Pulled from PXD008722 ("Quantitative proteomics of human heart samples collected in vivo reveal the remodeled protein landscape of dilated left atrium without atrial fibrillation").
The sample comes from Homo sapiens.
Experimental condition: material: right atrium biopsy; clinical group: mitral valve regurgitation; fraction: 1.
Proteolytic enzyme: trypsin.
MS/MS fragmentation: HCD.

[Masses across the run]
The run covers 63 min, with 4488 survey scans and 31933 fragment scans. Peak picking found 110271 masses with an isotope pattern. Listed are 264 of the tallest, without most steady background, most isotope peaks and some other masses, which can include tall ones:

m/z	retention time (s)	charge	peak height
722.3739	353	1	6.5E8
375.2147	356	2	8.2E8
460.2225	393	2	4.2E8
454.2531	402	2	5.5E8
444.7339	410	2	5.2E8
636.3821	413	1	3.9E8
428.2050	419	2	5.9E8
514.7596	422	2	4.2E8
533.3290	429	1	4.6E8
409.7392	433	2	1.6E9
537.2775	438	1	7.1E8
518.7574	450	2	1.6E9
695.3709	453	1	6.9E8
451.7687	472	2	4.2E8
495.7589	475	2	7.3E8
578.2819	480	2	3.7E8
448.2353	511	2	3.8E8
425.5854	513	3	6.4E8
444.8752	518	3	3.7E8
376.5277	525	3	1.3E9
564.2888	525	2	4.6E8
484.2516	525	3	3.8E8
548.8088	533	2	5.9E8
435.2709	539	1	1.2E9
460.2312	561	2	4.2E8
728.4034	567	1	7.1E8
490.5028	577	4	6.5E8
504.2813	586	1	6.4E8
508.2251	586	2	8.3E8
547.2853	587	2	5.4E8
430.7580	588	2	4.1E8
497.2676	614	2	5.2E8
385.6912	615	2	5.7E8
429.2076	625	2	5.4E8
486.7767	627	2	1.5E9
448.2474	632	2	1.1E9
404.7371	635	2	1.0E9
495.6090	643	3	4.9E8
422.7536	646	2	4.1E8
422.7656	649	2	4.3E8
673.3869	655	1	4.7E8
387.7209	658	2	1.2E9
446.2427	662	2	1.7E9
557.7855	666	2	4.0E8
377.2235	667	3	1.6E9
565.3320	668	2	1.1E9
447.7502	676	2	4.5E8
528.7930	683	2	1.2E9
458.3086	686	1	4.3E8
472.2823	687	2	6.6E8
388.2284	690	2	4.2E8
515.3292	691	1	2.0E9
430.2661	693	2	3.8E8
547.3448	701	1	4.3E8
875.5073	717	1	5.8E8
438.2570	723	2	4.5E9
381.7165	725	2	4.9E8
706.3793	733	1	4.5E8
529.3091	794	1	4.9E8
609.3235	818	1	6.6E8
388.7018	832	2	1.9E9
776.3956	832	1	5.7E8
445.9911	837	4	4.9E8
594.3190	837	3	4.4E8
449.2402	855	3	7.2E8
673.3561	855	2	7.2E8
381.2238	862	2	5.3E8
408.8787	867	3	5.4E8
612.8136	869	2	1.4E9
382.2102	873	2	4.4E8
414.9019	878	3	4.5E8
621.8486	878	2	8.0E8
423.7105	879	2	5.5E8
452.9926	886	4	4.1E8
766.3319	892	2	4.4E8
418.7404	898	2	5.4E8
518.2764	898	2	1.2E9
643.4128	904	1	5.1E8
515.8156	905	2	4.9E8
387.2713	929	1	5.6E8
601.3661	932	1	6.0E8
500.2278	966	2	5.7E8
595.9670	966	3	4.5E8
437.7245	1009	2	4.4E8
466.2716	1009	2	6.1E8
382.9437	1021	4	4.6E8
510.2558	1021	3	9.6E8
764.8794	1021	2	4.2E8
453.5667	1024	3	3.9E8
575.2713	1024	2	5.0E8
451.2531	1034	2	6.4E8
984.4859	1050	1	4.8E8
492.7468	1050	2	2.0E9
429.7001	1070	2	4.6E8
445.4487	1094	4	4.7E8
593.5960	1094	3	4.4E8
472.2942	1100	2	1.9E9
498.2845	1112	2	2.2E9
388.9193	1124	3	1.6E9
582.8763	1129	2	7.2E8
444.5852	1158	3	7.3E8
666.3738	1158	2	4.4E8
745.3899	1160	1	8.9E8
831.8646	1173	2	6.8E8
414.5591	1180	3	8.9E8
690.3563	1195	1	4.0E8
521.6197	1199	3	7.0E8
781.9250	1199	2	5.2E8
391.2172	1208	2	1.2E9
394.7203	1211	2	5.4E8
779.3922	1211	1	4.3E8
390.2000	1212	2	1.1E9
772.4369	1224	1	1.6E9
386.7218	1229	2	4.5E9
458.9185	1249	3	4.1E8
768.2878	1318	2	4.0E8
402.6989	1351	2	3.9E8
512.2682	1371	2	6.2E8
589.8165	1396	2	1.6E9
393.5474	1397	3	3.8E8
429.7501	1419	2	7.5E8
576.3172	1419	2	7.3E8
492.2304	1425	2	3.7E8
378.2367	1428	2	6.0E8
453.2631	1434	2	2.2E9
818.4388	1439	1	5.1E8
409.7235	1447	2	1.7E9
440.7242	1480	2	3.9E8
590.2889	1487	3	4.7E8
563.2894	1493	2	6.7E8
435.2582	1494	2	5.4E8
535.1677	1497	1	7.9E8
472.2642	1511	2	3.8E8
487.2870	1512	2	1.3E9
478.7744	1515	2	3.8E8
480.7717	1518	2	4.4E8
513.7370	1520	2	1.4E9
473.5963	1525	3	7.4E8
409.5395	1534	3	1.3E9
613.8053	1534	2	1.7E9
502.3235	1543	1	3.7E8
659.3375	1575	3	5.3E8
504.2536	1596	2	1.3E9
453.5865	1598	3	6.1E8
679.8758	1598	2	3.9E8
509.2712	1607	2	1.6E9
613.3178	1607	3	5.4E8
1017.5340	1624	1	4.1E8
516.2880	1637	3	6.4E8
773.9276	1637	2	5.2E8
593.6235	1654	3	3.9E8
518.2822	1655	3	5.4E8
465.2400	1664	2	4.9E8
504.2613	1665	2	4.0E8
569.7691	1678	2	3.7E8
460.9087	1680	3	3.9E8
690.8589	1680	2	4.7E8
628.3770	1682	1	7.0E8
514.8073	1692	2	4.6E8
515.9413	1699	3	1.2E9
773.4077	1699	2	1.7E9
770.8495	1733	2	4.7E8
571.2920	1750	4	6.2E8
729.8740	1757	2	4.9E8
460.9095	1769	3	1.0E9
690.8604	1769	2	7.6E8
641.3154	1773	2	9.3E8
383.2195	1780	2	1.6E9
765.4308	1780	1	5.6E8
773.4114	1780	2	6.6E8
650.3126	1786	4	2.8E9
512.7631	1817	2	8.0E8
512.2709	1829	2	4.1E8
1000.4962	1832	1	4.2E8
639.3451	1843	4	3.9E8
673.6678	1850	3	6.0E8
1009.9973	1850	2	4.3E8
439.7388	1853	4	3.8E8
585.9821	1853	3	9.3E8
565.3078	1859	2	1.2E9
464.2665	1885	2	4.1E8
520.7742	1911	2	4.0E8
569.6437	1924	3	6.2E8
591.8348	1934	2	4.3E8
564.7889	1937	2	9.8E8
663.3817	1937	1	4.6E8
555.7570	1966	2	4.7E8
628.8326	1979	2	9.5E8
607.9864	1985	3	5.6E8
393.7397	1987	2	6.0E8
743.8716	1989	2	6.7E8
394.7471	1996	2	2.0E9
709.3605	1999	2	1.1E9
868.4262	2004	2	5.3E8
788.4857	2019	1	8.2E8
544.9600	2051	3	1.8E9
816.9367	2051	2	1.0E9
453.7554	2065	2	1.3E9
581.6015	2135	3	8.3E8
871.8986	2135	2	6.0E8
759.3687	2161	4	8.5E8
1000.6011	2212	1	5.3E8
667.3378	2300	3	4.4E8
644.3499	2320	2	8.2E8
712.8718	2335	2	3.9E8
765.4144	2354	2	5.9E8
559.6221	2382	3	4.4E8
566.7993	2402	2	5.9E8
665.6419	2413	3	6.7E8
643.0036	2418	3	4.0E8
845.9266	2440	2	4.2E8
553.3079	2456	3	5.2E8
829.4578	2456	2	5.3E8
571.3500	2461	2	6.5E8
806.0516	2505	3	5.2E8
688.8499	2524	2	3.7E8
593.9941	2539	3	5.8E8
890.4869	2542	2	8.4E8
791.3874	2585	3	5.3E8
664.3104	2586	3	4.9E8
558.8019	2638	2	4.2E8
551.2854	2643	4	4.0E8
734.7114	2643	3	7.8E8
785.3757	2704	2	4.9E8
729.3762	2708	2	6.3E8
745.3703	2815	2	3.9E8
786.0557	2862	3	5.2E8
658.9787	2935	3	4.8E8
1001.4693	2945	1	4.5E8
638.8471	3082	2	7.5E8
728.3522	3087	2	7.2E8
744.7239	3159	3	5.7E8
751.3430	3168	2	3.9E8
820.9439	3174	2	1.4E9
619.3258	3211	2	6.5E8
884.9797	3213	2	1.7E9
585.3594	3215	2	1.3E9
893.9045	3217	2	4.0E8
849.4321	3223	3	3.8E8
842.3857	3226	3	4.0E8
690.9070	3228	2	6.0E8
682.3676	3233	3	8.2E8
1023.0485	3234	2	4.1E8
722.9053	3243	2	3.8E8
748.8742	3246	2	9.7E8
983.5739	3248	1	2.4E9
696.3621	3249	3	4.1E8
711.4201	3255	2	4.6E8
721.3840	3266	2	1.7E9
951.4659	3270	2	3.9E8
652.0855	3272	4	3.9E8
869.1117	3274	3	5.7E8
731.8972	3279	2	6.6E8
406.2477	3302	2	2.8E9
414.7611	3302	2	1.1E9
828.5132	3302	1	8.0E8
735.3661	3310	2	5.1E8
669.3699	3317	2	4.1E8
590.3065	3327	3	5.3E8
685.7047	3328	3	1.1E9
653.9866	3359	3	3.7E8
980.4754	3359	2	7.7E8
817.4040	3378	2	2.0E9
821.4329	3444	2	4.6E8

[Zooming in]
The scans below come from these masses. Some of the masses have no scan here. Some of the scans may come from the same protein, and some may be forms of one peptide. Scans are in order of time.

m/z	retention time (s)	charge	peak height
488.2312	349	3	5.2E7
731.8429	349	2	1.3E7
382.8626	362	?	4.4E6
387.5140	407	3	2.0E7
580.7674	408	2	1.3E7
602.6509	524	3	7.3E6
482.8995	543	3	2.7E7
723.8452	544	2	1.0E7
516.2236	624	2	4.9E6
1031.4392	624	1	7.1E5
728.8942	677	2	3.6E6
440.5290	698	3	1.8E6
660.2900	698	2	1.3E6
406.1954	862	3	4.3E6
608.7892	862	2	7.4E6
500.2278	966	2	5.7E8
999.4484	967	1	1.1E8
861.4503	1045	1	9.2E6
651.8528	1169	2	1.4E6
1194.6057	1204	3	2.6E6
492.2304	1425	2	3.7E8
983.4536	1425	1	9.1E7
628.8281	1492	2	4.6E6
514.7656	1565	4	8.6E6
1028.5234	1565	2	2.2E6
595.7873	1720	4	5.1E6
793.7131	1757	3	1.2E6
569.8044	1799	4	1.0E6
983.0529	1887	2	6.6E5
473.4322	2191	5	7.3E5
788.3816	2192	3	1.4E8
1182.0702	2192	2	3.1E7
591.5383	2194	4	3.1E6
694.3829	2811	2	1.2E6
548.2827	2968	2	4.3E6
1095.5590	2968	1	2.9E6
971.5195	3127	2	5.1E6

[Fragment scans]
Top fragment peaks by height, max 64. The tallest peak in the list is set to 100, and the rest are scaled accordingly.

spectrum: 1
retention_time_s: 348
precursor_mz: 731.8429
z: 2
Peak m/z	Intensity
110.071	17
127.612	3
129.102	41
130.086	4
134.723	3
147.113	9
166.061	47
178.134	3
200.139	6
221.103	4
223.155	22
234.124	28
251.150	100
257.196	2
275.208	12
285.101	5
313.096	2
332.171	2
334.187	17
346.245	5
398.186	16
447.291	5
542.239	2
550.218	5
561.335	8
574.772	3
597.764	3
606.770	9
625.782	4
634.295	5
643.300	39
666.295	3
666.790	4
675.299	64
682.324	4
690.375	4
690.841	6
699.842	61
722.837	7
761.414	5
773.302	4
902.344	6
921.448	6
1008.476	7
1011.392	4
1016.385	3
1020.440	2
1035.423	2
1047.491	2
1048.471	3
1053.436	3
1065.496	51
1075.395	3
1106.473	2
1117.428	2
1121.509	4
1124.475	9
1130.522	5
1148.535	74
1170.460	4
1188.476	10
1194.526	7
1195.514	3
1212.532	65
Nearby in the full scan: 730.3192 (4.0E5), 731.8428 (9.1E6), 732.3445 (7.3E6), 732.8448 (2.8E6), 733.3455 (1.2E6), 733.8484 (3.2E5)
Peak annotations: immonium H (110.071), y1-H2O (129.102), y1-NH3 (130.086), y1 (147.113), internal-AK (200.139), a2 (223.155), b2 (251.150), y2-H2O (257.196), y2 (275.208), internal-HM[+15.9949] (285.101), b3-CH4SO (334.187), y3 (346.245), b3 (398.186), y4 (447.291), b5 (542.239), b10-H2O^2 (550.218), y5 (561.335), y11-CH4SO^2 (574.772), y11-H2O^2 (597.764), y11^2 (606.770), y12-CH4SO^2 (643.300), y12-H2O^2 (666.295), y12-NH3^2 (666.790), y12^2 (675.299), y6 (690.375), p-CH4SO^2 (699.842), p-H2O^2 (722.837), y7 (761.414), b7 (773.302), b8 (902.344), y8 (921.448), y9 (1008.476), b9 (1016.385), y10-H2O (1047.491), y10-NH3 (1048.471), b10-CH4SO (1053.436), y10 (1065.496), b11-CH4SO (1124.475), y11-CH4SO (1148.535), b11-H2O (1170.460), b11 (1188.476), y11-H2O (1194.526), y11-NH3 (1195.514), y11 (1212.532)
Proposed sequence: IHM[+15.9949]GSC[+57.0215]AENTAKK
Confidence: 99%

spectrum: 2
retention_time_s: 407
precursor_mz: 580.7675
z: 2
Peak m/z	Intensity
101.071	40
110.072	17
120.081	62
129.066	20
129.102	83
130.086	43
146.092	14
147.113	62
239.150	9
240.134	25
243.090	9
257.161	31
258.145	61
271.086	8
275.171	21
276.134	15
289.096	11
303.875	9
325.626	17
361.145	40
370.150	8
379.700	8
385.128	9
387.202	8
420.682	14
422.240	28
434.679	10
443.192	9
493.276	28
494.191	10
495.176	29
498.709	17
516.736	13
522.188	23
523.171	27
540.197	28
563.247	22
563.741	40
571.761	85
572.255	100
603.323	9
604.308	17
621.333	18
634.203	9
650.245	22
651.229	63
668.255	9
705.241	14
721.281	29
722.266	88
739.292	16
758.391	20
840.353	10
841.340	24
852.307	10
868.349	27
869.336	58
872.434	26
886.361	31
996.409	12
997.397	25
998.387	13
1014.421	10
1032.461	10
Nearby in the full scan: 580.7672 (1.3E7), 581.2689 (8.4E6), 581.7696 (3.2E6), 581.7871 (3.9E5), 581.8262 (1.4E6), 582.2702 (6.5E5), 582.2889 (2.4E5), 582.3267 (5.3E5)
Peak annotations: a1 (101.071), immonium H (110.072), immonium F (120.081), y1-H2O (129.102), y1-NH3 (130.086), y1 (147.113), y2-H2O (257.161), y2-NH3 (258.145), b2-H2O (271.086), y2 (275.171), internal-FQ (276.134), b2 (289.096), b5-H2O^2 (325.626), b6-H2O^2 (361.145), b6^2 (370.150), y6^2 (379.700), b3-H2O (385.128), y3 (422.240), b7-H2O^2 (434.679), y4 (493.276), b8-H2O^2 (498.709), y8^2 (516.736), b4-H2O (522.188), b4-NH3 (523.171), b4 (540.197), p-H2O^2 (571.761), p-NH3^2 (572.255), y5-NH3 (604.308), y5 (621.333), b5-H2O (650.245), b5-NH3 (651.229), b5 (668.255), b6-H2O (721.281), b6-NH3 (722.266), b6 (739.292), y6 (758.391), b7-H2O (868.349), b7-NH3 (869.336), y7 (872.434), b7 (886.361), b8-H2O (996.409), b8-NH3 (997.397), b8 (1014.421), y8 (1032.461)
Proposed sequence: QC[+57.0215]NHQAFQK
Confidence: 99%

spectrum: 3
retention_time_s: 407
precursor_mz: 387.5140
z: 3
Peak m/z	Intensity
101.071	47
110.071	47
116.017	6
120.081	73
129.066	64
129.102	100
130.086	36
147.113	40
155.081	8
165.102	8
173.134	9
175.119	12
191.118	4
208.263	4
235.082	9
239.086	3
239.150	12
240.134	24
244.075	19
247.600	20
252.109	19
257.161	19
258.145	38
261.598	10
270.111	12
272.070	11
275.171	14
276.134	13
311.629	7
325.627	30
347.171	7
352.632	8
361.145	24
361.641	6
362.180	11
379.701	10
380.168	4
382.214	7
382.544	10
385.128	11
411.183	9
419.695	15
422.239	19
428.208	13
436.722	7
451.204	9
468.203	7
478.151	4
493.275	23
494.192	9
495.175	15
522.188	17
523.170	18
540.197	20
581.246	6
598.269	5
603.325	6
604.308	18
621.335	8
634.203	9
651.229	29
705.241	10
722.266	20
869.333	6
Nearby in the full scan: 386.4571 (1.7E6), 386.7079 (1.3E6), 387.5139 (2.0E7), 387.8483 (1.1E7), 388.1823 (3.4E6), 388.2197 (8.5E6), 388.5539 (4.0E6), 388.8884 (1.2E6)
The same neutral mass as scan 2, in a different charge state and at about the same time. The peaks in common include scan 2's b4, y1, y2, y3, y4, y5 and y6^2.
Peak annotations: a1 (101.071), immonium H (110.071), immonium F (120.081), y1-H2O (129.102), y1-NH3 (130.086), y1 (147.113), internal-NH (252.109), y2-H2O (257.161), y2-NH3 (258.145), b4-H2O^2 (261.598), b2-NH3 (272.070), y2 (275.171), internal-FQ (276.134), b5-H2O^2 (325.627), internal-QAF (347.171), b6-H2O^2 (361.145), b6-NH3^2 (361.641), y6^2 (379.701), internal-NHQ (380.168), b3-H2O (385.128), y3 (422.239), y7-NH3^2 (428.208), y7^2 (436.722), internal-NHQA (451.204), y4 (493.275), b4-H2O (522.188), b4-NH3 (523.170), b4 (540.197), y5-NH3 (604.308), y5 (621.335), b5-NH3 (651.229), b6-NH3 (722.266), b7-NH3 (869.333)
Proposed sequence: QC[+57.0215]NHQAFQK
Confidence: 99%

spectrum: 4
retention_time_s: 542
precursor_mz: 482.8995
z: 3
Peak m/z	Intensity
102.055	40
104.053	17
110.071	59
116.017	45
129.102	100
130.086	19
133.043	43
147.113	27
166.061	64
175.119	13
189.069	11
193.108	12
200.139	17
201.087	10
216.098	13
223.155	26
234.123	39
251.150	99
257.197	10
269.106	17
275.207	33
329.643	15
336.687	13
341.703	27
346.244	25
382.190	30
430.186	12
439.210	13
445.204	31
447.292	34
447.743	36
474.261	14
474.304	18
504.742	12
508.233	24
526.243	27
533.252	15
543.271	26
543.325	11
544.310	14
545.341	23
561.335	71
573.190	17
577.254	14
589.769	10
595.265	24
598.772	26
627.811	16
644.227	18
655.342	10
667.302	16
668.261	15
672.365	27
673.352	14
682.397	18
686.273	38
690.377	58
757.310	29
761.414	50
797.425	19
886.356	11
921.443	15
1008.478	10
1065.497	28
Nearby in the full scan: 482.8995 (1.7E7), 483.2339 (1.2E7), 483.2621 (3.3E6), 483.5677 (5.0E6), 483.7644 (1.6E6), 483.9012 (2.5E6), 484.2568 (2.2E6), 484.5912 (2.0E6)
Against scan 1, this peptide measures about 15.99 Da lighter. The peaks in common include scan 1's y3, y4, y5, y6, y7, y8, y9 and y10. Shifted by that mass, divided by the ion's charge: that scan's b3 to 382.190, b5 to 526.243, b7 to 757.310, b8 to 886.356, y11^2 to 598.772.
Peak annotations: immonium E (102.055), immonium M (104.053), immonium H (110.071), y1-H2O (129.102), y1-NH3 (130.086), immonium C(cam) (133.043), y1 (147.113), internal-MG (189.069), internal-AK (200.139), internal-AE (201.087), internal-NT (216.098), a2 (223.155), b2 (251.150), y2-H2O (257.197), internal-HM (269.106), y2 (275.207), y6-H2O^2 (336.687), y3 (346.244), b3 (382.190), b4 (439.210), y12^3 (445.204), y4 (447.292), y9^2 (504.742), b5-H2O (508.233), b5 (526.243), y10^2 (533.252), y5-H2O (543.325), y5-NH3 (544.310), y5 (561.335), y11-H2O^2 (589.769), y11^2 (598.772), y12^2 (667.302), b6-H2O (668.261), y6-H2O (672.365), y6-NH3 (673.352), b6 (686.273), y6 (690.377), b7 (757.310), y7 (761.414), b8 (886.356), y8 (921.443), y9 (1008.478), y10 (1065.497)
Proposed sequence: IHMGSC[+57.0215]AENTAKK
Confidence: 99%

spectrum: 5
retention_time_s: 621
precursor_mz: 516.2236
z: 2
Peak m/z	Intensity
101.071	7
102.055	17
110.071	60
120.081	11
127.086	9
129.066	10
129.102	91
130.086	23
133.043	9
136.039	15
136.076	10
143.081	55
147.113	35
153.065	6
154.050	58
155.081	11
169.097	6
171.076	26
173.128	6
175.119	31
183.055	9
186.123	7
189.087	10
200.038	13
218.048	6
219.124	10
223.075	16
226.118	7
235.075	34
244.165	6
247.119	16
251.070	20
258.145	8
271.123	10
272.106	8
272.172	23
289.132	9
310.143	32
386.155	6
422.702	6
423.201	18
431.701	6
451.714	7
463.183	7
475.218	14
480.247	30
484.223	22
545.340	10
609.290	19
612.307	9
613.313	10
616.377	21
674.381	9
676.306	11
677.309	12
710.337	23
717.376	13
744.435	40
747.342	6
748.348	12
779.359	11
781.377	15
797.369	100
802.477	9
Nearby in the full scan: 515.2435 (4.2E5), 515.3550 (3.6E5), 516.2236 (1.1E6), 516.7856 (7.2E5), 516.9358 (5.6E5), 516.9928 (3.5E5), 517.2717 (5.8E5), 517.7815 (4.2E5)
Peak annotations: immonium E (102.055), y1-H2O (129.102), y1-NH3 (130.086), y1 (147.113), b2-CH4SO (171.076), b2 (235.075), y2 (310.143), internal-EGLM[+31.9898] (463.183), y4 (480.247), p-CH4SO^2 (484.223), y5 (609.290), y6 (710.337), y7-H2O (779.359), y7 (797.369)
Proposed sequence: SM[+15.9949]STEGLM[+31.9898]K
Confidence: 90%

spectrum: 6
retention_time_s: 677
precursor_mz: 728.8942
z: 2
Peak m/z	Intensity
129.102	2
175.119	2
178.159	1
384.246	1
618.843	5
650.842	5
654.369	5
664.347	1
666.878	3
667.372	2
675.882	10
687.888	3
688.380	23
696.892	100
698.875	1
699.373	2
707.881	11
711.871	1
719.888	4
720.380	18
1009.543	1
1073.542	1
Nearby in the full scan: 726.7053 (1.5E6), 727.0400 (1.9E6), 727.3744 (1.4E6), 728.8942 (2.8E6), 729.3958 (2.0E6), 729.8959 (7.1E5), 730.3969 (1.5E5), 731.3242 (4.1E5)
Peak annotations: y1 (175.119), b3 (384.246), y12-CH4SO^2 (618.843), y12^2 (650.842), b6-NH3 (664.347), p-CH4SO^2 (696.892), p-H2O^2 (719.888), p-NH3^2 (720.380), y10-CH4SO (1009.543), y10 (1073.542)
Proposed sequence: RARPAEVGGM[+15.9949]QLR
Confidence: 90%

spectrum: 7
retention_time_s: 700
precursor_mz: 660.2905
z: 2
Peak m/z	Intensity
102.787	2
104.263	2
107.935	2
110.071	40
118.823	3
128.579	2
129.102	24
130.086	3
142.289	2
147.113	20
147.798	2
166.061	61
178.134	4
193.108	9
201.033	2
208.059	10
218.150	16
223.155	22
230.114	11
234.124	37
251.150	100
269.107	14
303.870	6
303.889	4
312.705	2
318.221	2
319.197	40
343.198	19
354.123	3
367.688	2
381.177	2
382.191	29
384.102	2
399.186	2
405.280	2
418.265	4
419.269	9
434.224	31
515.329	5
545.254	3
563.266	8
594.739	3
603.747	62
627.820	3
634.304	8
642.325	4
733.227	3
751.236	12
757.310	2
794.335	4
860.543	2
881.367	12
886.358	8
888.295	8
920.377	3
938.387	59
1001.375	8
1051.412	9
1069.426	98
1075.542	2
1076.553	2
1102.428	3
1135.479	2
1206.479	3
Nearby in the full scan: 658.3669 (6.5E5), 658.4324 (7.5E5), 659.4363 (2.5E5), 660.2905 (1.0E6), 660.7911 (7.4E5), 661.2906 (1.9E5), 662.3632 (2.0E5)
Against scan 4, this peptide measures about 127.11 Da lighter. The peaks in common include that scan's b2, b3, b7, b8 and y1. Moved by the same mass: that scan's y5 to 434.224 (y4 here), y6 to 563.266 (y5 here), y7 to 634.304 (y6 here), y8 to 794.335 (y7 here), y9 to 881.367 (y8 here).
Peak annotations: immonium H (110.071), y1-H2O (129.102), y1-NH3 (130.086), y1 (147.113), y2 (218.150), a2 (223.155), b2 (251.150), internal-HM (269.107), y3 (319.197), b3 (382.191), y4 (434.224), y5-H2O (545.254), y5 (563.266), y11-H2O^2 (594.739), y11^2 (603.747), y6 (634.304), b7 (757.310), y7 (794.335), y8 (881.367), b8 (886.358), y9-H2O (920.377), y9 (938.387), b9 (1001.375), y10-H2O (1051.412), y10 (1069.426), b10 (1102.428), y11 (1206.479)
Proposed sequence: IHMGSC[+57.0215]AEN[+0.9840]TAK
Confidence: 99%

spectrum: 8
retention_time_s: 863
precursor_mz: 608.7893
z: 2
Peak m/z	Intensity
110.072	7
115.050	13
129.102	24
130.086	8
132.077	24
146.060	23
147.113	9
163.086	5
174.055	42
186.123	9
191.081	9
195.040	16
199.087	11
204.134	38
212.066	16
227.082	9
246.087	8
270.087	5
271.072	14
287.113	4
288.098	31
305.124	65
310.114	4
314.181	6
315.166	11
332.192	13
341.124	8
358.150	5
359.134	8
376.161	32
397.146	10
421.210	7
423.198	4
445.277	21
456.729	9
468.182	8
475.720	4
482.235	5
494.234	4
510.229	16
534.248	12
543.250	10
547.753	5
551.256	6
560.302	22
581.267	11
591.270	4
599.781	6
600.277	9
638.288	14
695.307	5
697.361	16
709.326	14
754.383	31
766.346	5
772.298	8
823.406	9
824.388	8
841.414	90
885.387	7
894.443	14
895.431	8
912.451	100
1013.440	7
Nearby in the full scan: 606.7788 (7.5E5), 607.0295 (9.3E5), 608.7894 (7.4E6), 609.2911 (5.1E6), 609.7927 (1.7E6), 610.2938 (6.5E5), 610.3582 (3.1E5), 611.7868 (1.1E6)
Peak annotations: immonium H (110.072), y1-H2O (129.102), y1-NH3 (130.086), y1 (147.113), y2-H2O (186.123), y2 (204.134), b2-H2O (287.113), b2-NH3 (288.098), b2 (305.124), internal-GHD (310.114), y3-H2O (314.181), y3-NH3 (315.166), y3 (332.192), b3-H2O (358.150), b3-NH3 (359.134), b3 (376.161), internal-SGHD (397.146), y8^2 (421.210), internal-GHDL (423.198), y4 (445.277), y9^2 (456.729), internal-HDLQ (494.234), y10-NH3^2 (543.250), y5 (560.302), p-H2O^2 (599.781), p-NH3^2 (600.277), y6 (697.361), y7 (754.383), b7 (772.298), y8-H2O (823.406), y8-NH3 (824.388), y8 (841.414), b8 (885.387), y9-H2O (894.443), y9-NH3 (895.431), y9 (912.451), b9 (1013.440)
Proposed sequence: NW[+3.9949]ASGHDLQGK
Confidence: 90%

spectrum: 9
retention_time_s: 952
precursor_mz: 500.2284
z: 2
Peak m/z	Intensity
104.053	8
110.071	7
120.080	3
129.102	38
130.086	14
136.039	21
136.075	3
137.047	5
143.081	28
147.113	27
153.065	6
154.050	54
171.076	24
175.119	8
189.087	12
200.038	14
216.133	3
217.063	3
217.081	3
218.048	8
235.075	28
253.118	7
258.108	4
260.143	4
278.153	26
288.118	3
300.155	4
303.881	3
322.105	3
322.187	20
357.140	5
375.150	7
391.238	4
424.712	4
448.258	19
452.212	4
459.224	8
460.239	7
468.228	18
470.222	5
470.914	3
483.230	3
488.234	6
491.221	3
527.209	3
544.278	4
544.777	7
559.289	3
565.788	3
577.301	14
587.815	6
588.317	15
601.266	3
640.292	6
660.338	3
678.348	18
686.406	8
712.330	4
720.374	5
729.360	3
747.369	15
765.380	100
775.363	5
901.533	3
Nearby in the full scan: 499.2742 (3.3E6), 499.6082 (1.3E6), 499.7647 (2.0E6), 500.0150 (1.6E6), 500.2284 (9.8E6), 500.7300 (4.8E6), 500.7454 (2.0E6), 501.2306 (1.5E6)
Compared with scan 5, the neutral mass is about 31.99 Da lighter. The peaks in common include scan 5's b2 and y1. Moved by the same mass: that scan's y2 to 278.153, y4 to 448.258, y5 to 577.301, y6 to 678.348, y7 to 765.380.
Peak annotations: immonium M (104.053), y1-H2O (129.102), y1-NH3 (130.086), y1 (147.113), b2-CH4SO (171.076), internal-ST (189.087), b2-H2O (217.063), b2 (235.075), b3-CH4SO (258.108), y2-H2O (260.143), y2 (278.153), internal-TEG (288.118), internal-EGL (300.155), b3 (322.105), internal-STEG (375.150), y3 (391.238), y4 (448.258), p-CH4SO^2 (468.228), p-H2O^2 (491.221), y5-H2O (559.289), y5 (577.301), y6-H2O (660.338), y6 (678.348), y7-H2O (747.369), y7 (765.380)
Proposed sequence: SM[+15.9949]STEGLMK
Confidence: 99%

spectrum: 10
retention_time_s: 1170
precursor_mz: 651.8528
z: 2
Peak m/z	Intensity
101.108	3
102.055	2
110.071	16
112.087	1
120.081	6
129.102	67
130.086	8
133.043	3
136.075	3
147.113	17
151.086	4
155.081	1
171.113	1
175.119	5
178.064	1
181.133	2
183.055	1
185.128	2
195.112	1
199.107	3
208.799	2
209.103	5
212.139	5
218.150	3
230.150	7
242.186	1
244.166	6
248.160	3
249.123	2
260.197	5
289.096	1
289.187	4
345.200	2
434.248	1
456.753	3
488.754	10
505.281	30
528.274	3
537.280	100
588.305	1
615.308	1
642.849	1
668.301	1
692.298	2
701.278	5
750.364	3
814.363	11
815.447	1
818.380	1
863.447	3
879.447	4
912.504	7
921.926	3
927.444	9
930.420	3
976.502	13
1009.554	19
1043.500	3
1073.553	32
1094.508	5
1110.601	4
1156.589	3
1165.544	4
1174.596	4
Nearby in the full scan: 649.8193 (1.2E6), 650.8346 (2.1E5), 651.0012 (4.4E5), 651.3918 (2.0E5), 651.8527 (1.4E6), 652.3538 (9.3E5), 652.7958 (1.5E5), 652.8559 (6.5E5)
Peak annotations: a1 (101.108), immonium E (102.055), y1-H2O (129.102), y1-NH3 (130.086), y1 (147.113), internal-TP-CO (171.113), internal-PP (195.112), internal-TP (199.107), b2-H2O (212.139), b2 (230.150), y2-H2O (242.186), y2 (260.197), y8-CH4SO^2 (456.753), y8^2 (488.754), y9-CH4SO^2 (505.281), y9-H2O^2 (528.274), y9^2 (537.280), p-H2O^2 (642.849), internal-PPTM[+15.9949]EE (701.278), y7-CH4SO (815.447), y7 (879.447), y8-CH4SO (912.504), b8 (930.420), y8 (976.502), y9-CH4SO (1009.554), b9 (1043.500), y9 (1073.553), y10-CH4SO (1110.601), b10 (1156.589), y10 (1174.596)
Proposed sequence: KTPPTM[+15.9949]EEILK
Confidence: 99%

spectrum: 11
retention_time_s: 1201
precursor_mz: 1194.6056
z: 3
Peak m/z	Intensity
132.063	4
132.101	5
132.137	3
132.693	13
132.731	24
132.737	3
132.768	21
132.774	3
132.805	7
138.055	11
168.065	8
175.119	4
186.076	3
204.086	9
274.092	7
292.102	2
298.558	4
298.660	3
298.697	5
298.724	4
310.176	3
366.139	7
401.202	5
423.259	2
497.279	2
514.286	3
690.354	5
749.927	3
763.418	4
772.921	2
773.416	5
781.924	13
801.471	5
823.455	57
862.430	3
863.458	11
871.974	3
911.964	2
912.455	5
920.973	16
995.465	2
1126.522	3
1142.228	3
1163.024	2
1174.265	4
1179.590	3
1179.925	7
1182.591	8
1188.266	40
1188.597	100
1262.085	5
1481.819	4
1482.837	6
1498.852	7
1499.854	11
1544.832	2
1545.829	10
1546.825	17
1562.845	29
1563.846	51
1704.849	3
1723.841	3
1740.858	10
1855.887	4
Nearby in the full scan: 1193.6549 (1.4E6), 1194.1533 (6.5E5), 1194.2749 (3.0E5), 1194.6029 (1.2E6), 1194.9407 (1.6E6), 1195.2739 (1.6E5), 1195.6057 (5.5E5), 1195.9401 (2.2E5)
Peak annotations: y1 (175.119), b15^2 (763.418), b17^2 (863.458), b18-H2O^2 (911.964), b18-NH3^2 (912.455), b18^2 (920.973), p-H2O^3 (1188.266), p-NH3^3 (1188.597), y16-NH3 (1723.841), y16 (1740.858), y17 (1855.887)
Proposed sequence: SRGPPRPRPAPAVGEAEDKENQQATSGPNQPSVR via the M+1 peak
Confidence: 60%

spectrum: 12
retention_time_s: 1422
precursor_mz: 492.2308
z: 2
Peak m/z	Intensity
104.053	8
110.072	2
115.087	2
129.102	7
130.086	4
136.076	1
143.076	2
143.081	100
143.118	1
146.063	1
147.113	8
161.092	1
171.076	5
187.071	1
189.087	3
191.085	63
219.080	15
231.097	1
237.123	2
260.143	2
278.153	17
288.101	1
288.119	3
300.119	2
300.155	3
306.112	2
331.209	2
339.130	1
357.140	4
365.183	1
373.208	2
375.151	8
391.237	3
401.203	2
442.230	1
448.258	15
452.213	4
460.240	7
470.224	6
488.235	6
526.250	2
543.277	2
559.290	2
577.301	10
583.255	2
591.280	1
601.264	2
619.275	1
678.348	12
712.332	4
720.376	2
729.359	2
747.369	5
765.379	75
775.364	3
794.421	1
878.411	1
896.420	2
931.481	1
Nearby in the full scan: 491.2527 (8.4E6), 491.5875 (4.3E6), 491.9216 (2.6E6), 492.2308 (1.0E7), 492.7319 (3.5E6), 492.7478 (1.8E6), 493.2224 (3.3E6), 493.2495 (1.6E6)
Relative to scan 9, the neutral mass is about 16.00 Da lighter. Shared peaks include scan 9's y1, y2, y3, y4, y5, y6 and y7. Moved by the same mass: that scan's b2 to 219.080, b3 to 306.112.
Peak annotations: immonium M (104.053), y1-H2O (129.102), y1-NH3 (130.086), y1 (147.113), internal-ST-CO (161.092), internal-ST-H2O (171.076), internal-EG (187.071), internal-ST (189.087), a2 (191.085), b2 (219.080), internal-TE (231.097), y2-H2O (260.143), y2 (278.153), b3-H2O (288.101), internal-TEG (288.119), internal-EGL (300.155), b3 (306.112), internal-STEG (375.151), y3 (391.237), internal-TEGL (401.203), y4 (448.258), y5-H2O (559.290), y5 (577.301), y6 (678.348), y7-H2O (747.369), y7 (765.379), y8-H2O (878.411), y8 (896.420)
Proposed sequence: SMSTEGLMK
Confidence: 99%

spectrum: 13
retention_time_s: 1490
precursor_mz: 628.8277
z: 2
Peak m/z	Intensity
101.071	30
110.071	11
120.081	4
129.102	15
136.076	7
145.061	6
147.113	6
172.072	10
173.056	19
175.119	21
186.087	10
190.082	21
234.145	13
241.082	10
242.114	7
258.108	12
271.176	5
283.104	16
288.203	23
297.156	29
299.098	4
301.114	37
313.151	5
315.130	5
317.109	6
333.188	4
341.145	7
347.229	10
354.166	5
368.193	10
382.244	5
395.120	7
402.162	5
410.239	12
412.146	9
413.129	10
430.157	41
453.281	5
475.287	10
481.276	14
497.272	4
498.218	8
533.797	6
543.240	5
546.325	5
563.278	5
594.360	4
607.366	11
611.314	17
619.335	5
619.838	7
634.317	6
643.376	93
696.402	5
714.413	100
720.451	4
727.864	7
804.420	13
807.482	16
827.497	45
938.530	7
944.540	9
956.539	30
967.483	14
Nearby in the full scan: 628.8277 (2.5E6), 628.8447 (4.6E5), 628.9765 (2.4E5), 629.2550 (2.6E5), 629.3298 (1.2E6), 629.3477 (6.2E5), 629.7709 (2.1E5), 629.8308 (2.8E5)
Peak annotations: immonium Q (101.071), y1-H2O (129.102), a2 (145.061), y1 (147.113), b2 (173.056), internal-GQ (186.087), y2 (234.145), internal-QE (258.108), b3-H2O (283.104), internal-PAQ (297.156), b3 (301.114), internal-GQE (315.130), y3 (347.229), internal-APAQ (368.193), a4 (402.162), internal-PAQI (410.239), b4-H2O (412.146), b4-NH3 (413.129), b4 (430.157), y4 (475.287), internal-PAQIS (497.272), y10-H2O^2 (533.797), b5 (543.240), y5 (546.325), y6 (643.376), y7-H2O (696.402), y7 (714.413), y8 (827.497), y9-H2O (938.530), y9 (956.539)
Proposed sequence: N[+0.9840]GQEIAPAQISK
Confidence: 98%

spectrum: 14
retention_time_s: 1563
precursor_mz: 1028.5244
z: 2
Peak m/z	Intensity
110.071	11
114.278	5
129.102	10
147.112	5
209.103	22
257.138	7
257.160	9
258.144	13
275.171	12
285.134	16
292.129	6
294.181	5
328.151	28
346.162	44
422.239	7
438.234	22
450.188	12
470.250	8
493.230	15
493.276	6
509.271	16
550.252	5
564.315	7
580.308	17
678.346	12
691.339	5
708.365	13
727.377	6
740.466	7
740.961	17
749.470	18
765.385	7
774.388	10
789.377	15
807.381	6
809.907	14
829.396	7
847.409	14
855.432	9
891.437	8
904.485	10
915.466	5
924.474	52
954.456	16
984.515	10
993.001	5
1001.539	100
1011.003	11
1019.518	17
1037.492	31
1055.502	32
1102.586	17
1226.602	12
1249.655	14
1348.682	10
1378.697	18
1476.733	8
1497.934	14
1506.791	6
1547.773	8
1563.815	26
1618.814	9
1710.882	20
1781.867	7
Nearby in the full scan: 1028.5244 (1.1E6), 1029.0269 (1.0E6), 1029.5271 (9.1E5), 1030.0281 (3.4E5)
Peak annotations: immonium H (110.071), y1-H2O (129.102), y1 (147.112), b2 (209.103), internal-HF-CO (257.138), y2-H2O (257.160), y2-NH3 (258.144), y2 (275.171), internal-HF (285.134), internal-YQ (292.129), internal-PPV (294.181), b3-H2O (328.151), b3 (346.162), internal-PPVQ (422.239), y3 (438.234), internal-HFGK (470.250), b4 (493.230), internal-PPVQA (493.276), y4 (509.271), b5 (550.252), internal-PPVQAA (564.315), y5 (580.308), b6 (678.346), y6-NH3 (691.339), y6 (708.365), b14-H2O^2 (765.385), b14^2 (774.388), b7-H2O (789.377), b7 (807.381), b15^2 (809.907), b16^2 (891.437), y8 (904.485), y16-H2O^2 (915.466), y16^2 (924.474), b8 (954.456), y9-NH3 (984.515), y17^2 (993.001), y9 (1001.539), p-H2O^2 (1019.518), b9-H2O (1037.492), b9 (1055.502), y10 (1102.586), y11 (1249.655), b12 (1348.682), y12 (1378.697), b13 (1476.733), y13 (1506.791), b14 (1547.773), y14 (1563.815), b15 (1618.814), y15 (1710.882), b16 (1781.867)
Proposed sequence: AHHFGKEFTPPVQAAYQK
Confidence: 99%

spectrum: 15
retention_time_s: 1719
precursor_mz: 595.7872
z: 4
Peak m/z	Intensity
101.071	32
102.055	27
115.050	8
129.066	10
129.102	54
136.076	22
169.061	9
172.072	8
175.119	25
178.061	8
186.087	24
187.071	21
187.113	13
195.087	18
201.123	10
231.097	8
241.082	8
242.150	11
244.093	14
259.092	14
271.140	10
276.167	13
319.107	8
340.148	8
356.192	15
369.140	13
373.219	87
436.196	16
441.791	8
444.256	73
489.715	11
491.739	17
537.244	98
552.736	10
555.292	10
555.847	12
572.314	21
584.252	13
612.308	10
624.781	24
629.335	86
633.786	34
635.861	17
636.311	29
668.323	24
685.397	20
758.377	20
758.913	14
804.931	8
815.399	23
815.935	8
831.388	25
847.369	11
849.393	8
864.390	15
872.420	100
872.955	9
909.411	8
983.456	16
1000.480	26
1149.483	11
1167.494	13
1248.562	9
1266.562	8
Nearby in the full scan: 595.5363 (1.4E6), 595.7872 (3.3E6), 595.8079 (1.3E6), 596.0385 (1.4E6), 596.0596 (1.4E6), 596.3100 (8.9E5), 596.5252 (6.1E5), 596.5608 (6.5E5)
Peak annotations: immonium Q (101.071), a1 (102.055), internal-GG (115.050), immonium Y (136.076), internal-GE-H2O (169.061), internal-GN (172.072), y1 (175.119), internal-QG (186.087), internal-GE (187.071), y3^2 (187.113), a2 (231.097), b2-H2O (241.082), internal-LQ (242.150), internal-GGE (244.093), b2 (259.092), internal-GNV (271.140), y2 (276.167), internal-M[+15.9949]GN (319.107), b3-H2O (340.148), y3-NH3 (356.192), y3 (373.219), y4 (444.256), b8-H2O^2 (489.715), y10-H2O^2 (491.739), y5-NH3 (555.292), y5 (572.314), b10^2 (584.252), y6-NH3 (612.308), b11-H2O^2 (624.781), y6 (629.335), b11^2 (633.786), b6-H2O (668.323), y7 (758.377), y8 (815.399), b7-H2O (831.388), b7 (849.393), y9 (872.420), y10-NH3 (983.456), y10 (1000.480), b10-H2O (1149.483), b10 (1167.494), b11-H2O (1248.562), b11 (1266.562)
Proposed sequence: EEVKEAYM[+15.9949]GNVLQGGEGQAPTR via the M+1 peak
Confidence: 99%

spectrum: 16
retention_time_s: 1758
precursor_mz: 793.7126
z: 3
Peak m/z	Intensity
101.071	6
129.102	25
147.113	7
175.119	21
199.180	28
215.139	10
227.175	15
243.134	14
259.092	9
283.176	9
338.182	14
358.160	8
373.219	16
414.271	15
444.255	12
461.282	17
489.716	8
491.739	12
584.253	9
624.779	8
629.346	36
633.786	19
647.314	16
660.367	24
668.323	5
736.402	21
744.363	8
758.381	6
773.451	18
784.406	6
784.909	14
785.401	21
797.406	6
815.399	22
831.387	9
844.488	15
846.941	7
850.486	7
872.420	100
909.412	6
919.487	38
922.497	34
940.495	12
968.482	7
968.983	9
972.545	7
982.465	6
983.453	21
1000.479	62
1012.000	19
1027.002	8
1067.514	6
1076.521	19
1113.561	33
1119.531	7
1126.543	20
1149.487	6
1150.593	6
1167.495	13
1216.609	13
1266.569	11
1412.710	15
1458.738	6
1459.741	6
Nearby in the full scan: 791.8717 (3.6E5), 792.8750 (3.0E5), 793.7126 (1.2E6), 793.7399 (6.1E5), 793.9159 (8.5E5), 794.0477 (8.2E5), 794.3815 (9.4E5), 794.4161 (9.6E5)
Peak annotations: immonium Q (101.071), y1 (175.119), b2 (259.092), b3 (358.160), y3 (373.219), y4 (444.255), b8-H2O^2 (489.716), y10-H2O^2 (491.739), b10^2 (584.253), b11-H2O^2 (624.779), b11^2 (633.786), b6-H2O (668.323), y7 (758.381), y8 (815.399), b7-H2O (831.387), y9 (872.420), y10-H2O (982.465), y10-NH3 (983.453), y10 (1000.479), y11 (1113.561), b10-H2O (1149.487), b10 (1167.495), b11 (1266.569)
Proposed sequence: EEVKEAYM[+15.9949]GNVLQGGEGQAPTR
Confidence: 99%

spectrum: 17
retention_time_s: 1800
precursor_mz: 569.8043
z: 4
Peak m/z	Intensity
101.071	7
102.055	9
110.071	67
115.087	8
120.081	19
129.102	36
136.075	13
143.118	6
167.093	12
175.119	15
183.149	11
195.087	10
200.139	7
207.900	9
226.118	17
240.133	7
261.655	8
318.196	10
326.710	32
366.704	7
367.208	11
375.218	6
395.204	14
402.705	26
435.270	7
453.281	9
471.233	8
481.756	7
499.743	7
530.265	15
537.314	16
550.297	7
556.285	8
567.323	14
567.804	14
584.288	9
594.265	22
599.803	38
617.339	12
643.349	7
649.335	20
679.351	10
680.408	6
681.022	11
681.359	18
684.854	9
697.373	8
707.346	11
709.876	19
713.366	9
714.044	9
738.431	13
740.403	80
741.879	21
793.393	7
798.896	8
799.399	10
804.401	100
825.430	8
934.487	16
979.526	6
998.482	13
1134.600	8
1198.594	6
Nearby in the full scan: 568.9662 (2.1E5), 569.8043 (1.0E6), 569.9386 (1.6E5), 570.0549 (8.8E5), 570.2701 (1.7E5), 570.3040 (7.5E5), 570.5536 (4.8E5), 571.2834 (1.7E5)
Peak annotations: immonium Q (101.071), immonium H (110.071), internal-GH-CO (167.093), y1 (175.119), internal-GH (195.087), b2 (226.118), internal-SLGH (395.204), y8^2 (402.705), b4-H2O (435.270), b4 (453.281), y9^2 (471.233), b10-NH3^2 (481.756), y10^2 (499.743), y6-CH4SO (530.265), b5-NH3 (550.297), y11^2 (556.285), b5 (567.323), y12-CH4SO^2 (567.804), y6 (594.265), y12^2 (599.803), y13-CH4SO^2 (617.339), y7-CH4SO (643.349), y13^2 (649.335), b6 (680.408), y14^2 (684.854), y7 (707.346), y16-CH4SO^2 (709.876), y15^2 (713.366), y8-CH4SO (740.403), y16^2 (741.879), y17^2 (798.896), y17^2 isotope (799.399), y8 (804.401), y10-CH4SO (934.487), b10 (979.526), y10 (998.482), y12-CH4SO (1134.600), y12 (1198.594)
Proposed sequence: PQKVNINGGAVSLGHPIGM[+15.9949]SGAR
Confidence: 99%

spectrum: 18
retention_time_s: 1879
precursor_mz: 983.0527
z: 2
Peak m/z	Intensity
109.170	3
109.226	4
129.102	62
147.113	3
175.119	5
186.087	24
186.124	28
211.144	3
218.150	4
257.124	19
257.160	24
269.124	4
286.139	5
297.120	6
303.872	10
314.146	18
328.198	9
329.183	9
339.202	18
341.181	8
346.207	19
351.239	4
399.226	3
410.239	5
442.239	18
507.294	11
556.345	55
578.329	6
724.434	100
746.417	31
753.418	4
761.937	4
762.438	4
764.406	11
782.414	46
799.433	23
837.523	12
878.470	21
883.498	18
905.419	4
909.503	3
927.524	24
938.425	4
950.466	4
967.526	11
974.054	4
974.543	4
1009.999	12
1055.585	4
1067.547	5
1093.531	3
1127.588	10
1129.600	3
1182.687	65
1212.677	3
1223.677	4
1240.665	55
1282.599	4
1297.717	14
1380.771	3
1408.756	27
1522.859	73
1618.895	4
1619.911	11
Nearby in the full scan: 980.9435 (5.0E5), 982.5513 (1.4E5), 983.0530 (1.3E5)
Peak annotations: -
Proposed sequence: unidentified

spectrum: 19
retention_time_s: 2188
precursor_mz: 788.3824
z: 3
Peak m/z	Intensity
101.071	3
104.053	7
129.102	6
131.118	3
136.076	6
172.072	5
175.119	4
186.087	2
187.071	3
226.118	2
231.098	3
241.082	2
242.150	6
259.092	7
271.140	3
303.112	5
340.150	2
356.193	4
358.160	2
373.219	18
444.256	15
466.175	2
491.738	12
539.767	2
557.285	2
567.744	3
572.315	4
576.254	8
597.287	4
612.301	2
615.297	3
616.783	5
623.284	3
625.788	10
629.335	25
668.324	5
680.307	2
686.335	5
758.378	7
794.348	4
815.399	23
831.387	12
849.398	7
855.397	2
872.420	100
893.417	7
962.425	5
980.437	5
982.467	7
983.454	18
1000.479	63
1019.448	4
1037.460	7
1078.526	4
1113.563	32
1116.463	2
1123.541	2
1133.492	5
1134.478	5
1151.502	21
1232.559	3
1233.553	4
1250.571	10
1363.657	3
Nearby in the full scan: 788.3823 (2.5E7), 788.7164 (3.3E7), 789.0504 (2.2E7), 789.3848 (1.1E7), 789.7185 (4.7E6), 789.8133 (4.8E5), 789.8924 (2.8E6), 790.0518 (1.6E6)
Relative to scan 16, this peptide measures about 15.99 Da lighter. The peaks in common include scan 16's y1, y3, y4, y7, y8, y9, y10 and y11. Shifted by that mass, divided by the ion's charge: scan 16's b10 to 1151.502, b10^2 to 576.254, b11 to 1250.571, b11^2 to 625.788.
Peak annotations: immonium Q (101.071), immonium M (104.053), immonium Y (136.076), internal-GN (172.072), y1 (175.119), internal-QG (186.087), internal-GE (187.071), a2 (231.098), b2-H2O (241.082), internal-LQ (242.150), b2 (259.092), internal-GNV (271.140), internal-MGN (303.112), b3-H2O (340.150), y3-NH3 (356.193), b3 (358.160), y3 (373.219), y4 (444.256), internal-YMGN (466.175), y10-H2O^2 (491.738), y11^2 (557.285), b10-NH3^2 (567.744), y5 (572.315), b10^2 (576.254), b5-H2O (597.287), b5 (615.297), b11-H2O^2 (616.783), b11^2 (625.788), y6 (629.335), b6-H2O (668.324), b6 (686.335), y7 (758.378), y8 (815.399), b7-H2O (831.387), b7 (849.398), y9-NH3 (855.397), y9 (872.420), b8-H2O (962.425), b8 (980.437), y10-H2O (982.467), y10-NH3 (983.454), y10 (1000.479), b9-H2O (1019.448), b9 (1037.460), y11 (1113.563), b10-H2O (1133.492), b10-NH3 (1134.478), b10 (1151.502), b11-H2O (1232.559), b11-NH3 (1233.553), b11 (1250.571), b12 (1363.657)
Proposed sequence: EEVKEAYMGNVLQGGEGQAPTR
Confidence: 99%

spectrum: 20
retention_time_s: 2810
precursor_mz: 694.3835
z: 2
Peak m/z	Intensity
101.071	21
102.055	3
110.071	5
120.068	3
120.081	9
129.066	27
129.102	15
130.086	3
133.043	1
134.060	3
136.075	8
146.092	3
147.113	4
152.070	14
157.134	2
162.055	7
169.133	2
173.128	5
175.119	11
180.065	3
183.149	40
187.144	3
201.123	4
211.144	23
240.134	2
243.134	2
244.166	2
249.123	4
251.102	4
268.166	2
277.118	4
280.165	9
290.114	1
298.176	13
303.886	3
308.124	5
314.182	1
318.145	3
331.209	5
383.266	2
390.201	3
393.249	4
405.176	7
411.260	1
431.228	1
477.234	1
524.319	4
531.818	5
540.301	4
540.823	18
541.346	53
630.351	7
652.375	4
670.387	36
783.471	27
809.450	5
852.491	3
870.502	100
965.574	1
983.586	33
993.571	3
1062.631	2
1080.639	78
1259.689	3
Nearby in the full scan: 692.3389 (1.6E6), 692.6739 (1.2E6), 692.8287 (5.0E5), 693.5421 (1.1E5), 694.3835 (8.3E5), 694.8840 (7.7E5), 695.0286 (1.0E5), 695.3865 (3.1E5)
Peak annotations: -
Proposed sequence: no reliable match

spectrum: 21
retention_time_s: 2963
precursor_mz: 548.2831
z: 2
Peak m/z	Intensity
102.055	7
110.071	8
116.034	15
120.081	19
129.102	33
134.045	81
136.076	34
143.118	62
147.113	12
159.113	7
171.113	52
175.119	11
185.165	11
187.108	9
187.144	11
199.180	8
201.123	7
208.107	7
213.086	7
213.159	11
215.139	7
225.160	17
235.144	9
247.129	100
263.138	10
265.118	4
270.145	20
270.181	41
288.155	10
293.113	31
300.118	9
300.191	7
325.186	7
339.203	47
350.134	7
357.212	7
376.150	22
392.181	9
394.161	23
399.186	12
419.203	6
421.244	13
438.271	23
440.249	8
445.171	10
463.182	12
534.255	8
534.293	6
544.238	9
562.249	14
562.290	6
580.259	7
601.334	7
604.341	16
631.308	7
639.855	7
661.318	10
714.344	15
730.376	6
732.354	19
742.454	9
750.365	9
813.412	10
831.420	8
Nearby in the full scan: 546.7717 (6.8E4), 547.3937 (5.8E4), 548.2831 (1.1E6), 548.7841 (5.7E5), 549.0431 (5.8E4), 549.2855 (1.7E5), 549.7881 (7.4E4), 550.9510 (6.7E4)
Peak annotations: immonium E (102.055), y1-H2O (116.034), y1 (134.045), immonium Y (136.076), a2 (143.118), internal-SV-CO (159.113), b2 (171.113), internal-LV-CO (185.165), internal-SV (187.108), internal-LV (213.159), internal-VY-CO (235.144), y2 (247.129), internal-VY (263.138), internal-YE-CO (265.118), internal-TSV-H2O (270.145), b3 (270.181), internal-TSV (288.155), internal-YE (293.113), internal-SVL (300.191), internal-YET-H2O (376.150), internal-VYE (392.181), internal-YET (394.161), a5 (534.293), b5 (562.290), b7-H2O (732.354), b7 (750.365), b8-H2O (831.420)
Proposed sequence: GLVYETSVLD
Confidence: 99%

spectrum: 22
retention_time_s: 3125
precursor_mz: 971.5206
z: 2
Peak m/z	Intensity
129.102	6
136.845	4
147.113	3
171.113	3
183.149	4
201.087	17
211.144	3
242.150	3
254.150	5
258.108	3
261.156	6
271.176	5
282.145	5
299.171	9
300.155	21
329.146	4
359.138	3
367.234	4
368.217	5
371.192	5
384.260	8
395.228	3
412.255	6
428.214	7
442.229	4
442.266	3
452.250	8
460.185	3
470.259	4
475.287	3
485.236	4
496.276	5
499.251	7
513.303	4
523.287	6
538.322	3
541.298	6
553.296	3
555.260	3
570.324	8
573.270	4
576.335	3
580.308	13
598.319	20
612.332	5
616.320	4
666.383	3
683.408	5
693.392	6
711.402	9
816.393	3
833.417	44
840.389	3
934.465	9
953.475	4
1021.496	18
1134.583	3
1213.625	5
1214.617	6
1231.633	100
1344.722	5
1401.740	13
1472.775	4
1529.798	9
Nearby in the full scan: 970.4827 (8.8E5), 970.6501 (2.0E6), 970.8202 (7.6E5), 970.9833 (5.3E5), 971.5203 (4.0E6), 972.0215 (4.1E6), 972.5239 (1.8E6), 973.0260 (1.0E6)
Peak annotations: y1-H2O (129.102), y1 (147.113), internal-AV (171.113), internal-LP-CO (183.149), b2 (201.087), internal-LP (211.144), internal-LGA (242.150), y2 (261.156), b3-H2O (282.145), internal-LGAG (299.171), b3 (300.155), internal-TPC[+57.0215] (359.138), b4-H2O (395.228), a5 (442.266), b5-H2O (452.250), internal-TPC[+57.0215]T (460.185), b5 (470.259), y4 (475.287), internal-PISTP (496.276), a6 (513.303), b6-H2O (523.287), b6 (541.298), a7 (570.324), internal-PC[+57.0215]TTI (573.270), y5 (576.335), b7-H2O (580.308), b7 (598.319), y11^2 (616.320), a8 (683.408), b8-H2O (693.392), b8 (711.402), y7-NH3 (816.393), y7 (833.417), y8 (934.465), y9 (1021.496), y10 (1134.583), y11-H2O (1213.625), y11-NH3 (1214.617), y11 (1231.633), y12 (1344.722), y13 (1401.740), y14 (1472.775), y15 (1529.798)
Proposed sequence: Q[+0.9840]AVLGAGLPISTPC[+57.0215]TTINK
Confidence: 99%

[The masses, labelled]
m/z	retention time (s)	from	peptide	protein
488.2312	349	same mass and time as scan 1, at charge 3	IHM[+15.9949]GSC[+57.0215]AENTAKK	ACAT1
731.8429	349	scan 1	IHM[+15.9949]GSC[+57.0215]AENTAKK	ACAT1
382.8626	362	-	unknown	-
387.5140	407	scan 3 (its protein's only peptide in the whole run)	QC[+57.0215]NHQAFQK	NAXD (rests on one peptide)
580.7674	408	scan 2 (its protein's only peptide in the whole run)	QC[+57.0215]NHQAFQK	NAXD (rests on one peptide)
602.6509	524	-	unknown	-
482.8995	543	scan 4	IHMGSC[+57.0215]AENTAKK	ACAT1
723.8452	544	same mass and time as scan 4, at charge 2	IHMGSC[+57.0215]AENTAKK	ACAT1
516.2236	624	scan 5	SM[+15.9949]STEGLM[+31.9898]K	CS
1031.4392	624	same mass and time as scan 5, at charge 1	SM[+15.9949]STEGLM[+31.9898]K	CS
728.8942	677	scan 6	RARPAEVGGM[+15.9949]QLR	DUT
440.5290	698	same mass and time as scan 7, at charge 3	IHMGSC[+57.0215]AEN[+0.9840]TAK	ACAT1
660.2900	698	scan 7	IHMGSC[+57.0215]AEN[+0.9840]TAK	ACAT1
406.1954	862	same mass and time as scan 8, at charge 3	NW[+3.9949]ASGHDLQGK	NDUFA7
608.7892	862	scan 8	NW[+3.9949]ASGHDLQGK	NDUFA7
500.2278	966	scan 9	SM[+15.9949]STEGLMK	CS
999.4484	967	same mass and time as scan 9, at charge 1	SM[+15.9949]STEGLMK	CS
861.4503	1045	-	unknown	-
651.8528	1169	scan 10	KTPPTM[+15.9949]EEILK	NDUFAF2
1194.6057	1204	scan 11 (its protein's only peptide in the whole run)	SRGPPRPRPAPAVGEAEDKENQQATSGPNQPSVR via the M+1 peak (uncertain)	YBX3, if the peptide is right (rests on one peptide)
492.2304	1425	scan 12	SMSTEGLMK	CS
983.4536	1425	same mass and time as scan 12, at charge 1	SMSTEGLMK	CS
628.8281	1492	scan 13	N[+0.9840]GQEIAPAQISK	MAP4
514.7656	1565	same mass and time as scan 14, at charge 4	AHHFGKEFTPPVQAAYQK	HBB (or a close relative)
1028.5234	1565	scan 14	AHHFGKEFTPPVQAAYQK	HBB (or a close relative)
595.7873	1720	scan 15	EEVKEAYM[+15.9949]GNVLQGGEGQAPTR via the M+1 peak	ACAT1
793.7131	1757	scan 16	EEVKEAYM[+15.9949]GNVLQGGEGQAPTR	ACAT1
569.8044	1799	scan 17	PQKVNINGGAVSLGHPIGM[+15.9949]SGAR	ACAT1
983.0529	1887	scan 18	unknown	-
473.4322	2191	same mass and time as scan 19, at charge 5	EEVKEAYMGNVLQGGEGQAPTR	ACAT1
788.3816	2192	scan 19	EEVKEAYMGNVLQGGEGQAPTR	ACAT1
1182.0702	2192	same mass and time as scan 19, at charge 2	EEVKEAYMGNVLQGGEGQAPTR	ACAT1
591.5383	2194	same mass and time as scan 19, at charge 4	EEVKEAYMGNVLQGGEGQAPTR	ACAT1
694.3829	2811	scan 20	unknown	-
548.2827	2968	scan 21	GLVYETSVLD	CS
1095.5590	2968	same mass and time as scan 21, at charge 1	GLVYETSVLD	CS
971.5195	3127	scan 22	Q[+0.9840]AVLGAGLPISTPC[+57.0215]TTINK	ACAT1

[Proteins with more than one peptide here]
- Scans 1, 4, 7, 15, 16, 17, 19 and 22: 5 peptides of Acetyl-CoA acetyltransferase, mitochondrial (ACAT1, P24752). These scans cover residues 84-124, 191-203 and 371-393 of its 427 residues.
- Scans 5, 9, 12 and 21: 2 peptides of Citrate synthase, mitochondrial (CS, O75390). These scans cover residues 77-86 and 451-459 of its 466 residues.